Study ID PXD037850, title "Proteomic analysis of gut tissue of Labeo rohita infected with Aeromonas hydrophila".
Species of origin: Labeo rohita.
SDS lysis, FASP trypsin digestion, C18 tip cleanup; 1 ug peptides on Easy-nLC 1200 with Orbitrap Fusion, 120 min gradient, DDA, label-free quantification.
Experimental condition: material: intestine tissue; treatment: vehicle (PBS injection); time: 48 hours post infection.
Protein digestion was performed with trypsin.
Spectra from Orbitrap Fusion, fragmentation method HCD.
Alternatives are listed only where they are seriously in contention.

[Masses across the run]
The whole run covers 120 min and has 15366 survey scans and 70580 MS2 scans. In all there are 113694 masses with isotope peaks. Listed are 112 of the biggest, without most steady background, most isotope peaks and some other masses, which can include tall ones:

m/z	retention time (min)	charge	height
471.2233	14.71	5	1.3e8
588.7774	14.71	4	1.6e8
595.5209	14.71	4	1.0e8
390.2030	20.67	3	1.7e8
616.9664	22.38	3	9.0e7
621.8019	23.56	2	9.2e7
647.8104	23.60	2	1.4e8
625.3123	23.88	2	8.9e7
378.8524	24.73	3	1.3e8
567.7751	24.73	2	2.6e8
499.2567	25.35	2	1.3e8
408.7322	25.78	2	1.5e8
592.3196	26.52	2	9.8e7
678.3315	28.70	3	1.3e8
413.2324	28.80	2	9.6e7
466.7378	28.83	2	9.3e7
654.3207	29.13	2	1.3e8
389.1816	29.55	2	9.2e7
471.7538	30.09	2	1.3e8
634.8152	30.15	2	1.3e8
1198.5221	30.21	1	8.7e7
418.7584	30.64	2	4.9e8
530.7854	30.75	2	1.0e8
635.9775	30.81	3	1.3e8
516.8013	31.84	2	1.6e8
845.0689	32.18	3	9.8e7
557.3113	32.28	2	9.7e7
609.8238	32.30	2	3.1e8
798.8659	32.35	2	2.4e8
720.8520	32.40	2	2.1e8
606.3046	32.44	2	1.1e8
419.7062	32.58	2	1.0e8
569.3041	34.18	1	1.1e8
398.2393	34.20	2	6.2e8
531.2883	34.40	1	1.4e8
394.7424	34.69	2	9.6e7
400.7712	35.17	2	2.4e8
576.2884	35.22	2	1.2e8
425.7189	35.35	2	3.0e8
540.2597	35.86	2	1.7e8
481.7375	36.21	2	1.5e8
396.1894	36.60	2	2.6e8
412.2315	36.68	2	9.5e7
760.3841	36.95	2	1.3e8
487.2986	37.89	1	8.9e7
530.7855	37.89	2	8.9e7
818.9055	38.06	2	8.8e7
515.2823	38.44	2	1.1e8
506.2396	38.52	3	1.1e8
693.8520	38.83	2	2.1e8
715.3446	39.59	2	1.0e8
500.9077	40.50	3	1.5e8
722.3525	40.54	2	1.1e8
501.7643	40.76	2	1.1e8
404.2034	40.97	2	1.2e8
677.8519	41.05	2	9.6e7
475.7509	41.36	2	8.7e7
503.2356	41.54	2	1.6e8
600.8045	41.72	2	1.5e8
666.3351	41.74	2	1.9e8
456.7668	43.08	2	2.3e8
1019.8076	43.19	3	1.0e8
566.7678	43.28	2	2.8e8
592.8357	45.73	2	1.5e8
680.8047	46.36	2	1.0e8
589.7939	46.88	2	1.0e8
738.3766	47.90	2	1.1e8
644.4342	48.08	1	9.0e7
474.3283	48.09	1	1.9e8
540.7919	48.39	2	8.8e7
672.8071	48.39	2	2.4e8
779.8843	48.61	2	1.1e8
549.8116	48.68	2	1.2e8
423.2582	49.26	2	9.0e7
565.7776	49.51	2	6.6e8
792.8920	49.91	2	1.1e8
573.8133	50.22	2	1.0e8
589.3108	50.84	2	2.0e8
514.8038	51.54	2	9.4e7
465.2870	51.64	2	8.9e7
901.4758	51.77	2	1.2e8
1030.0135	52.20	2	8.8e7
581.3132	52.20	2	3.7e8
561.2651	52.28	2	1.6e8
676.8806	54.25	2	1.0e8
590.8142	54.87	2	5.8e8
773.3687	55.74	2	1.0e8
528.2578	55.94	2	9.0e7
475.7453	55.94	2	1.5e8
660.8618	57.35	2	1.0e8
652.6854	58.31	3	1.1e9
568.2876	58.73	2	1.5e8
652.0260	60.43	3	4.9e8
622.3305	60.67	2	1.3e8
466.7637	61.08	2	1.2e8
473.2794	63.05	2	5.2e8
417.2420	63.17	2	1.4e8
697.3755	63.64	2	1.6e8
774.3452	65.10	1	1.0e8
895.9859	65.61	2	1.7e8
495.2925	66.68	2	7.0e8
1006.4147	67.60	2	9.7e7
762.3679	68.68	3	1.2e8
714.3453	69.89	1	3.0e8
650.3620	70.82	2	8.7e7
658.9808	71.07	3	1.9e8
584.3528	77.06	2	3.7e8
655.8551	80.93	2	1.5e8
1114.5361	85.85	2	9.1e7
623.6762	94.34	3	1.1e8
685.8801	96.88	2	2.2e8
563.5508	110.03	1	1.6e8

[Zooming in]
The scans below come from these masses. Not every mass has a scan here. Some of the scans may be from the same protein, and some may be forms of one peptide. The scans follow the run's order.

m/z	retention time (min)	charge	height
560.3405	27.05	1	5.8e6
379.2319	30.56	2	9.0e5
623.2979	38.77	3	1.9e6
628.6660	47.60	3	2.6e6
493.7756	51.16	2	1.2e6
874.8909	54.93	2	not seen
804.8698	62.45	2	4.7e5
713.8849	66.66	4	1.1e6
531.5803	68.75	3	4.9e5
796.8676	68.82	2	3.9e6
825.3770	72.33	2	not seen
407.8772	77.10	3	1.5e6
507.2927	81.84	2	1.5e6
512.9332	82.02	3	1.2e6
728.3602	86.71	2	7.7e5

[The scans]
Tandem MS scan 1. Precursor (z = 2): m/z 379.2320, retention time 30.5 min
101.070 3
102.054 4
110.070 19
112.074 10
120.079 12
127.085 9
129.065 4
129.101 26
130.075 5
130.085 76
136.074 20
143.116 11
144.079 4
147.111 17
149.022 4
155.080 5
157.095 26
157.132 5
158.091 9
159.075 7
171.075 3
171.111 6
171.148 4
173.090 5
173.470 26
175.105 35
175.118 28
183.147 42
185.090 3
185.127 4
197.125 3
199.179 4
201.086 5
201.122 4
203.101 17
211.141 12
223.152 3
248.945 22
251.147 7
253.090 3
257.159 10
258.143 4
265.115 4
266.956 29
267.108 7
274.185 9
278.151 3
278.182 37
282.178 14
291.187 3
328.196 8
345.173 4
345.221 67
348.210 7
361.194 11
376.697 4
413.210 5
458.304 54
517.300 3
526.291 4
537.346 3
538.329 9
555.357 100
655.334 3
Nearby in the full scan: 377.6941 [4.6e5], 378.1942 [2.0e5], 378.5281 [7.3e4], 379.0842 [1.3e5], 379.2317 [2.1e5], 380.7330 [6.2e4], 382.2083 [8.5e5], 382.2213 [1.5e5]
Plausible peptides:
1. TTPIAVR, probability 0.99
Assigned peaks:
ion	m/z
AV-CO internal	143.116
IA-CO internal	157.132
y1-NH3	158.091
AV internal	171.111
a2	175.105
y1	175.118
PI-CO internal	183.147
b2-H2O	185.090
IA internal	185.127
b2	203.101
PI internal	211.141
y2-NH3	257.159
y2	274.185
y5²⁺	278.182
PIA internal	282.178
y3-NH3	328.196
y3	345.221
y4	458.304
y5-NH3	538.329
y5	555.357

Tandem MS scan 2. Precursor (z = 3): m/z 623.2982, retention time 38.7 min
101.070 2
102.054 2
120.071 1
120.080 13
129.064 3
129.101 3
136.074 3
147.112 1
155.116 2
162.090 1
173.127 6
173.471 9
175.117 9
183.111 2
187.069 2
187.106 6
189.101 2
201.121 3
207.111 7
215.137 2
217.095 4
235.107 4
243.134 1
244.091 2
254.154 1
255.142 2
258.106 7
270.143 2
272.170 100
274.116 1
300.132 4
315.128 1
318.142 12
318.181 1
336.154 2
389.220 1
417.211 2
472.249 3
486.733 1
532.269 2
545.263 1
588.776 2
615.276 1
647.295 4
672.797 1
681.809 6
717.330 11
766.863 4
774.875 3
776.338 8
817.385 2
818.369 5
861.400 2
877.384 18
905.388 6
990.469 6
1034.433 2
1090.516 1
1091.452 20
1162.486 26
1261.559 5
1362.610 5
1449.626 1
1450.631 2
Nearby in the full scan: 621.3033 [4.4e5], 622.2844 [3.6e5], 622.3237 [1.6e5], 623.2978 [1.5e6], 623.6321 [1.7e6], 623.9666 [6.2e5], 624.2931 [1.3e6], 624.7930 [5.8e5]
Plausible peptides:
1. FSTVAGESGSSDTVRDPR, probability 0.90
Assigned peaks:
ion	m/z
AG-CO internal	101.070
Imm-E	102.054
Imm-F	120.080
AG internal	129.064
TV-CO internal	173.127
y1	175.117
TV-H2O internal	183.111
GE internal	187.069
TV internal	201.121
a2	207.111
b2-H2O	217.095
b2	235.107
y2-NH3	255.142
AGE internal	258.106
y2	272.170
b3-H2O	318.142
b3	336.154
b4-H2O	417.211
DTVR internal	472.249
y10²⁺	545.263
y11²⁺	588.776
y13-H2O²⁺	672.797
y13²⁺	681.809
y14²⁺	717.330
y15²⁺	766.863
y16²⁺	817.385
b9-H2O	818.369
b10-H2O	905.388
y13	1362.610

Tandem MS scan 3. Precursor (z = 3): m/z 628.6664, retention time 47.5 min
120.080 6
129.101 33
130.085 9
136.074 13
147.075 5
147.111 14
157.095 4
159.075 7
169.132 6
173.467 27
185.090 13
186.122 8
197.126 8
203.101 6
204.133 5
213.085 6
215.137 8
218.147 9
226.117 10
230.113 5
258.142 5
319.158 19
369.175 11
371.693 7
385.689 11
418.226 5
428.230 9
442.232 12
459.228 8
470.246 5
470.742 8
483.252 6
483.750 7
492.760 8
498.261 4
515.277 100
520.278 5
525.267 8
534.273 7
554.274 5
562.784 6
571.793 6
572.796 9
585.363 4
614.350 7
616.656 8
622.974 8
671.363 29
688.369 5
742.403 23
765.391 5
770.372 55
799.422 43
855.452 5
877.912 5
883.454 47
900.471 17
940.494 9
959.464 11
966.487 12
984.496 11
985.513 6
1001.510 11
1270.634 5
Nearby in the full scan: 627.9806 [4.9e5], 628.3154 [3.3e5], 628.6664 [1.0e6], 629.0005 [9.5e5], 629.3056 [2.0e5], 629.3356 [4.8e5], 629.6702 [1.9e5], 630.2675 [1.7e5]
Plausible peptides:
1. SSQRPDVLTTGAGVPVGDK, probability 0.99
Assigned peaks:
ion	m/z
y1-H2O	129.101
y1-NH3	130.085
a2	147.075
y1	147.111
GV internal	157.095
TG internal	159.075
VP-CO internal	169.132
PD-CO internal	185.090
VP internal	197.126
TT internal	203.101
PD internal	213.085
LT internal	215.137
b4²⁺	230.113
y5²⁺	258.142
y3	319.158
PVGD internal	369.175
b7²⁺	385.689
y4	418.226
b8²⁺	442.232
b4	459.228
b9-H2O²⁺	483.750
b9²⁺	492.760
y5	515.277
b10-H2O²⁺	534.273
b11-H2O²⁺	562.784
b11²⁺	571.793
y6	614.350
p-NH3³⁺	622.974
y7	671.363
y8	742.403
b7	770.372
y9	799.422
y17²⁺	855.452
b8	883.454
y10	900.471
b9-H2O	966.487
b9	984.496
y11	1001.510
b13	1270.634

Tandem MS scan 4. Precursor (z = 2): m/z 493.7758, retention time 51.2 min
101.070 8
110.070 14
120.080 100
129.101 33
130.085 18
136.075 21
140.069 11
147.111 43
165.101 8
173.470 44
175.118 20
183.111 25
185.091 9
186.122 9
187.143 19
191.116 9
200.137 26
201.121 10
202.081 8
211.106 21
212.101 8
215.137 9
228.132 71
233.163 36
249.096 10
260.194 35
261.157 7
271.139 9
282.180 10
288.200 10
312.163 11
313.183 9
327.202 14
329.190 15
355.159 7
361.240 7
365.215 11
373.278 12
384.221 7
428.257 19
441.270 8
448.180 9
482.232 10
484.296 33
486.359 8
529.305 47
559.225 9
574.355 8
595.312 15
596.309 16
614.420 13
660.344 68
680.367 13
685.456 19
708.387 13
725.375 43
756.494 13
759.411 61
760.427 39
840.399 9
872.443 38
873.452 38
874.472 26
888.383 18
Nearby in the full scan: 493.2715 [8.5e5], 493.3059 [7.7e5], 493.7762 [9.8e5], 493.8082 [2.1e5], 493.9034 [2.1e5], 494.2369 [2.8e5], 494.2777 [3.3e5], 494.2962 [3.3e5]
Plausible peptides:
1. LNVMTVGPR, probability 0.99
Assigned peaks:
ion	m/z
y1	175.118
a2	200.137
b2-NH3	211.106
b2	228.132
y3-NH3	312.163
b3	327.202
y3	329.190
y4	428.257
y5	529.305
y6	660.344
y7	759.411
y8	873.452
Looks chimeric with: QTAAQLILK (2+, m/z 493.31): y1 147.111, y2 260.194, y3 373.278, y4 486.359, y5 614.420, y6 685.456, y7 756.494

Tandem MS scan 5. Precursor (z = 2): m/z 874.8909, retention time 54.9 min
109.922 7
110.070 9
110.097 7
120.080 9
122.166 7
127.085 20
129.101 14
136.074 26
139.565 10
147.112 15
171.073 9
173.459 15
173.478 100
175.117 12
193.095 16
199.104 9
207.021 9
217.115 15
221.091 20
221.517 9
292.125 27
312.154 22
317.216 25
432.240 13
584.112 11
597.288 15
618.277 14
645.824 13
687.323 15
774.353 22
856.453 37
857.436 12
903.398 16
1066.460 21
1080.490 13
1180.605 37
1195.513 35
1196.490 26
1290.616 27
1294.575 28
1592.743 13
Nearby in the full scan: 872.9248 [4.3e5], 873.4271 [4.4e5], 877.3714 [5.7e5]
Plausible peptides:
1. GYAYVEYESPEDAQK, probability 0.99
Assigned peaks:
ion	m/z
y1-H2O	129.101
Imm-Y	136.074
y1	147.112
a2	193.095
b2	221.091
b3	292.125
y6	687.323
y7	774.353
y8	903.398
y9	1066.460
y10	1195.513
y11	1294.575

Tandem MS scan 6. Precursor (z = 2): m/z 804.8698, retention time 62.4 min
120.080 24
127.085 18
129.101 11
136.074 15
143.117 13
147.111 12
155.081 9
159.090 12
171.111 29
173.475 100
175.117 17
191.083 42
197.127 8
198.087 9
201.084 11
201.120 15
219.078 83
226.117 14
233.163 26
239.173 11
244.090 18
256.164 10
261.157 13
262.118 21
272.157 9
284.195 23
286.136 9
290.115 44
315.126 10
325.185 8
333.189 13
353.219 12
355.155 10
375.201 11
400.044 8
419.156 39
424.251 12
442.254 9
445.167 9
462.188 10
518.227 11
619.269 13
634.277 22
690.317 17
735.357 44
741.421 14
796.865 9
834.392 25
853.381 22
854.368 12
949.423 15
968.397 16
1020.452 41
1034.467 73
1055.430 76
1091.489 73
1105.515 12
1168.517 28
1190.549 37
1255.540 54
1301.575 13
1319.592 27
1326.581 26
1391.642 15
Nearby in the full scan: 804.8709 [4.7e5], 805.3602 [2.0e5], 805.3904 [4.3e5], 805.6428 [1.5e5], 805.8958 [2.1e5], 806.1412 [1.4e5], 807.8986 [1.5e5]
Plausible peptides:
1. M(ox)AAEVAADSLGDEWK, probability 0.90
Assigned peaks:
ion	m/z
y1-H2O	129.101
y1	147.111
b2-CH4SO	155.081
Imm-W	159.090
a2	191.083
b2	219.078
b3-CH4SO	226.117
a3	262.118
LGD internal	286.136
b3	290.115
y2	333.189
b4-CH4SO	355.155
b4	419.156
b5	518.227
y5	634.277
y7	834.392
y8	949.423
y9	1020.452
y10	1091.489
y11	1190.549
y12	1319.592
Looks chimeric with: VALASLSDYANNSER (2+, m/z 805.39): b2 171.111, y1 175.117, b3 284.195, y5 619.269, y8 968.397, y9 1055.430, y10 1168.517, y11 1255.540, y12 1326.581

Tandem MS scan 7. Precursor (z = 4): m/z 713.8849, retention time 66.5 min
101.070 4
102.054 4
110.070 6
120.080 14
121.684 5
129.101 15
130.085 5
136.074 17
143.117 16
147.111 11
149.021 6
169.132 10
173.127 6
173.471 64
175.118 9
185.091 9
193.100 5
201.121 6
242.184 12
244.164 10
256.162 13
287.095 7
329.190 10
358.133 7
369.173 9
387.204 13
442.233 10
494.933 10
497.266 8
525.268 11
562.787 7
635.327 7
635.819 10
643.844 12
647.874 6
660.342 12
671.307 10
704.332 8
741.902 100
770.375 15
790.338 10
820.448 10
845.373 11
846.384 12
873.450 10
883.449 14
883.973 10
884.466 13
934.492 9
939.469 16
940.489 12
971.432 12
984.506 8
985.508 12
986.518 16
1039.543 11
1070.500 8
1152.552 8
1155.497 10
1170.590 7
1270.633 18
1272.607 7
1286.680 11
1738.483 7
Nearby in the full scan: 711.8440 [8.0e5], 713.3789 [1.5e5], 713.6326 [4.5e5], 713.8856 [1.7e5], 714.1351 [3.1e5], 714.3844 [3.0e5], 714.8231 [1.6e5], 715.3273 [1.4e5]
Plausible peptides:
1. SSQRPDVLTTGAGVPVGDKLNVMTVGPR picked at isotope +1, probability 0.90
Assigned peaks:
ion	m/z
Imm-Q	101.070
y1	175.118
y3	329.190
PVGD internal	369.173
b8²⁺	442.233
y14³⁺	494.933
PVGDK internal	497.266
b11-H2O²⁺	562.787
y12-NH3²⁺	635.327
b13²⁺	635.819
y12²⁺	643.844
y6	660.342
b6	671.307
y14²⁺	741.902
b7	770.375
y8	873.450
b8	883.449
y18²⁺	883.973
y19²⁺	934.492
b9	984.506
b9 13C	985.508
b13	1270.633
y12	1286.680

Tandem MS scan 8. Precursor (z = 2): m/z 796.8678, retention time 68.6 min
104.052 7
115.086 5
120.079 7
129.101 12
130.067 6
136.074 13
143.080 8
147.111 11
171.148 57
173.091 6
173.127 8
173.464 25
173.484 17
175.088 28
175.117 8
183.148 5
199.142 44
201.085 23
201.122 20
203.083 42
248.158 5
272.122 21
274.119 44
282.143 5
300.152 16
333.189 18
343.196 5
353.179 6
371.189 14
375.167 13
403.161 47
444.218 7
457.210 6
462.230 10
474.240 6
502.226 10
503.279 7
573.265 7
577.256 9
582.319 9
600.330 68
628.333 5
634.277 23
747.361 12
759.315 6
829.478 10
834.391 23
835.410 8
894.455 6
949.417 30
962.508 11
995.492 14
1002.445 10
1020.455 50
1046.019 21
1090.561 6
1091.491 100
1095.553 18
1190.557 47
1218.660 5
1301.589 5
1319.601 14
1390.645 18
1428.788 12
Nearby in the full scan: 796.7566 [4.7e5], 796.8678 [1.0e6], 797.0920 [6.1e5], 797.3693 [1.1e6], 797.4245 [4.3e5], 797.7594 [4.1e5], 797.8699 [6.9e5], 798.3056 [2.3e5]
Relative to scan 6, this peptide measures about 16.00 Da lighter. Shared peaks include that scan's y2, y5, y7, y8, y9, y10, y11 and y12. Moved by the same mass: that scan's b4 to 403.161, b5 to 502.226.
Plausible peptides:
1. MAAEVAADSLGDEWK, probability 0.99
Assigned peaks:
ion	m/z
Imm-M	104.052
AA-CO internal	115.086
y1-H2O	129.101
AA internal	143.080
y1	147.111
AE-CO internal	173.091
SL-CO internal	173.127
a2	175.088
AE internal	201.085
SL internal	201.122
b2	203.083
AAE internal	272.122
b3	274.119
AEV-H2O internal	282.143
AEV internal	300.152
y2	333.189
AAEV internal	371.189
a4	375.167
b4	403.161
y3-H2O	444.218
y3	462.230
b5	502.226
b6	573.265
y4	577.256
y5	634.277
y6	747.361
y7	834.391
y8	949.417
y9-H2O	1002.445
y9	1020.455
y10	1091.491
y11	1190.557
y12-H2O	1301.589
y12	1319.601
y13	1390.645

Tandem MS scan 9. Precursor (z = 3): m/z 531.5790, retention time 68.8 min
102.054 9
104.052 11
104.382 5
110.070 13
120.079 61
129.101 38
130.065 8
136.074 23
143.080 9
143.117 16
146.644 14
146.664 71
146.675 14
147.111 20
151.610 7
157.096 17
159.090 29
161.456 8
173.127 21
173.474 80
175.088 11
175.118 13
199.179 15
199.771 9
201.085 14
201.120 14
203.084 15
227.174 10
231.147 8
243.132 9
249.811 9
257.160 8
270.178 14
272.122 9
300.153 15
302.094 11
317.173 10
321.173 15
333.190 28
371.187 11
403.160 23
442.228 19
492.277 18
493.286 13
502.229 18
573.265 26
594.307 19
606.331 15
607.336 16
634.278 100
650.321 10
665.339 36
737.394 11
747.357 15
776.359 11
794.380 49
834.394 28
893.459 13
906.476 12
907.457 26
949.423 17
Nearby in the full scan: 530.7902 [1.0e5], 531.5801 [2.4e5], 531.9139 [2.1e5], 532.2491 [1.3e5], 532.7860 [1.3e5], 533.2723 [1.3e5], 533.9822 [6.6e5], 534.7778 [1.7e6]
Same neutral mass as scan 8, in a different charge state and at about the same time. Shared peaks include scan 8's b5, b6, y1, y2, y5, y6, y7 and y8.
Plausible peptides:
1. MAAEVAADSLGDEWK, probability 0.99
Assigned peaks:
ion	m/z
Imm-E	102.054
Imm-M	104.052
y1-H2O	129.101
y1	147.111
Imm-W	159.090
a2	175.088
b2	203.084
AAE internal	272.122
AEV internal	300.153
GDE internal	302.094
y2	333.190
AAEV internal	371.187
b4	403.160
b5	502.229
b6	573.265
y5	634.278
y6	747.357
y7	834.394
y8	949.423

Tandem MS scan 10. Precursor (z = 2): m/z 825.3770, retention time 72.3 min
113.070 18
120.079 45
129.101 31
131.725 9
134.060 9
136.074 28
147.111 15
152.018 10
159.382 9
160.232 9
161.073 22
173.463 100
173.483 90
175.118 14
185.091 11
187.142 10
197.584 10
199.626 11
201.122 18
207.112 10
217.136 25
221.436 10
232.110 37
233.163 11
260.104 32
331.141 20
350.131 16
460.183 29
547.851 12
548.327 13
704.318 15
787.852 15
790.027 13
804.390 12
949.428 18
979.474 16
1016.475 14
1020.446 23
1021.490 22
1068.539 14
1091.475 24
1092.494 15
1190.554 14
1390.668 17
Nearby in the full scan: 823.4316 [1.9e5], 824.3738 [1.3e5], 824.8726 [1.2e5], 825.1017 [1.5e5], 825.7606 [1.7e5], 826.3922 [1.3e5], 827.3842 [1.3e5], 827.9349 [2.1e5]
Relative to scan 8, this peptide measures about 57.02 Da heavier. Recurring here: that scan's y1, y8, y9, y10, y11 and y13. Moved by the same mass: scan 8's b2 to 260.104, b3 to 331.141, b4 to 460.183.
Plausible peptides:
1. (cam)-MAAEVAADSLGDEWK, probability 0.65
2. anything else, probability 0.35
Assigned peaks:
ion	m/z
y1-H2O	129.101
y1	147.111
a1	161.073
a2	232.110
b2	260.104
b3	331.141
b4	460.183
y8	949.428
b10	1016.475
y9	1020.446
y10	1091.475
y11	1190.554
y13	1390.668

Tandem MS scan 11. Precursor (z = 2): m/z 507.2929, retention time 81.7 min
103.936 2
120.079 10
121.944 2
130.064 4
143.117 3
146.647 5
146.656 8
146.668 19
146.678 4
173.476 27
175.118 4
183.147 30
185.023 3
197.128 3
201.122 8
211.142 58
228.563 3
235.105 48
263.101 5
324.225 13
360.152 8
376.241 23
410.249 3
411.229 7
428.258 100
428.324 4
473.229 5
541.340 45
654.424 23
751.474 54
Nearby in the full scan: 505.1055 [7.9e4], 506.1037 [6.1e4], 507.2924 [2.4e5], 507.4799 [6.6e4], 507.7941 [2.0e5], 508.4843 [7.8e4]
Plausible peptides:
1. DFPLIPVGR, probability 0.99
Assigned peaks:
ion	m/z
Imm-F	120.079
y1	175.118
PL-CO internal	183.147
PV internal	197.128
PL internal	211.142
a2	235.105
b2	263.101
PLI internal	324.225
b3	360.152
y7²⁺	376.241
y4-H2O	410.249
y4-NH3	411.229
y4	428.258
y5	541.340
y6	654.424
y7	751.474

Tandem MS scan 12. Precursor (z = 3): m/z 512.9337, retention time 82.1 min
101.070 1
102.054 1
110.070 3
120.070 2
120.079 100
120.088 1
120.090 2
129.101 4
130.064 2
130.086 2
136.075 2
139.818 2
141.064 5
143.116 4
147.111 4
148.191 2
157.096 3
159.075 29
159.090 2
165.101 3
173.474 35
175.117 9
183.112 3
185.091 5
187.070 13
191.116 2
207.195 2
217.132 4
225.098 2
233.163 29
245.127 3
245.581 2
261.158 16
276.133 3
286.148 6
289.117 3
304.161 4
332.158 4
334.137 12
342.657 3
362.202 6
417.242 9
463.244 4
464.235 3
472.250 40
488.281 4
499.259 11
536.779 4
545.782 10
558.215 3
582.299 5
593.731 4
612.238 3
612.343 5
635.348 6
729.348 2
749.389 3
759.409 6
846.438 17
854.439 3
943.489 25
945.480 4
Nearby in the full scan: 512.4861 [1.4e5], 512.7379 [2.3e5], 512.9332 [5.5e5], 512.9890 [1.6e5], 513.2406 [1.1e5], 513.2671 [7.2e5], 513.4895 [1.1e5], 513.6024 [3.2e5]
Plausible peptides:
1. DAFLFPSFIHSQK, probability 0.99
Assigned peaks:
ion	m/z
Imm-Q	101.070
Imm-H	110.070
Imm-F	120.079
y1-H2O	129.101
y1-NH3	130.086
y1	147.111
PS-CO internal	157.096
a2	159.075
PS internal	185.091
b2	187.070
FP-CO internal	217.132
HS internal	225.098
FL-CO internal	233.163
FP internal	245.127
FL internal	261.158
FPS internal	332.158
b3	334.137
y3	362.202
y8-H2O²⁺	463.244
y8²⁺	472.250
y4	499.259
y9-H2O²⁺	536.779
y9²⁺	545.782
PSFIH internal	582.299
y5	612.343
y6	759.409
y7	846.438
y8	943.489

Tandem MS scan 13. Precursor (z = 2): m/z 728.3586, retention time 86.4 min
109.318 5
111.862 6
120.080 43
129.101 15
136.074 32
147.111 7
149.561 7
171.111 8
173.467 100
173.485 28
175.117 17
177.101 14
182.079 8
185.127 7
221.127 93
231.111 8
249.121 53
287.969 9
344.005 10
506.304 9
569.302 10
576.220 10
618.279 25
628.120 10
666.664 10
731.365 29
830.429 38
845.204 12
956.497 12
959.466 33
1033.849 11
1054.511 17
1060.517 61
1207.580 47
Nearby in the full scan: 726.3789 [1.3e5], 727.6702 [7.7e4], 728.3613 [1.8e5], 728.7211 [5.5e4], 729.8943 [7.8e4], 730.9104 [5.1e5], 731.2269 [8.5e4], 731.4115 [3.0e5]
Plausible peptides:
1. TFFTEVLNEAER, probability 0.99
Assigned peaks:
ion	m/z
Imm-F	120.080
y1	175.117
a2	221.127
b2-H2O	231.111
b2	249.121
y5	618.279
y6	731.365
y7	830.429
y8	959.466
y9	1060.517
y10	1207.580

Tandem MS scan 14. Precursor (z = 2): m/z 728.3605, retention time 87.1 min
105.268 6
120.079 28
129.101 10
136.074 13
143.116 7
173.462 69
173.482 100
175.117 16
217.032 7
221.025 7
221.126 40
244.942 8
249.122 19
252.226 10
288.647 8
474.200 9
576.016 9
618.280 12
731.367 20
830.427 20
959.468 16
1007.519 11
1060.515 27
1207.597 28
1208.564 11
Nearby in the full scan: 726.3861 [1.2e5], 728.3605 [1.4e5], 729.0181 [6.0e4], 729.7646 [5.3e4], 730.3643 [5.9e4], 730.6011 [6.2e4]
The same precursor as scan 13. Shared peaks include that scan's b2, y1, y5, y6, y7, y8, y9 and y10.
Plausible peptides:
1. TFFTEVLNEAER, probability 0.99
Assigned peaks:
ion	m/z
Imm-F	120.079
y1	175.117
a2	221.126
b2	249.122
y5	618.280
y6	731.367
y7	830.427
y8	959.468
y9	1060.515
y10	1207.597

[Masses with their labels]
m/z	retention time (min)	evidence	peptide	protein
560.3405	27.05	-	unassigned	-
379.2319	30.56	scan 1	TTPIAVR	Catalase (A0A498N4M9)
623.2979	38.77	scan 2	FSTVAGESGSSDTVRDPR	Catalase (A0A498N4M9)
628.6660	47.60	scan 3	SSQRPDVLTTGAGVPVGDK	a variant or close relative of Catalase (A0A498N4M9)
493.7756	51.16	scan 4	LNVMTVGPR	Catalase (A0A498N4M9)
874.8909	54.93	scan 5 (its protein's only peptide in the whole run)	GYAYVEYESPEDAQK	RNA-binding protein with serine-rich domain 1 (A0ABQ8LAT4) (rests on one peptide)
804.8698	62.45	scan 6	M(ox)AAEVAADSLGDEWK	Small ribosomal subunit protein eS6 (A0A498NBX9)
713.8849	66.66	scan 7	SSQRPDVLTTGAGVPVGDKLNVMTVGPR picked at isotope +1	a variant or close relative of Catalase (A0A498N4M9)
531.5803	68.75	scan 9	MAAEVAADSLGDEWK	Small ribosomal subunit protein eS6 (A0A498NBX9)
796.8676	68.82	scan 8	MAAEVAADSLGDEWK	Small ribosomal subunit protein eS6 (A0A498NBX9)
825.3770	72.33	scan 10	(cam)-MAAEVAADSLGDEWK (uncertain)	Small ribosomal subunit protein eS6 (A0A498NBX9), if the peptide is right
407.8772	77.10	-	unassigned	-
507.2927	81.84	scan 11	DFPLIPVGR	Catalase (A0A498N4M9)
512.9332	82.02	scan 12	DAFLFPSFIHSQK	Catalase (A0A498N4M9)
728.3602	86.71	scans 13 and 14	TFFTEVLNEAER	Catalase (A0A498N4M9)

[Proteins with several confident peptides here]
- Scans 1, 2, 3, 4, 7, 11, 12, 13 and 14: 8 peptides of Catalase (ROHU_022542, A0A498N4M9) or of its close relatives.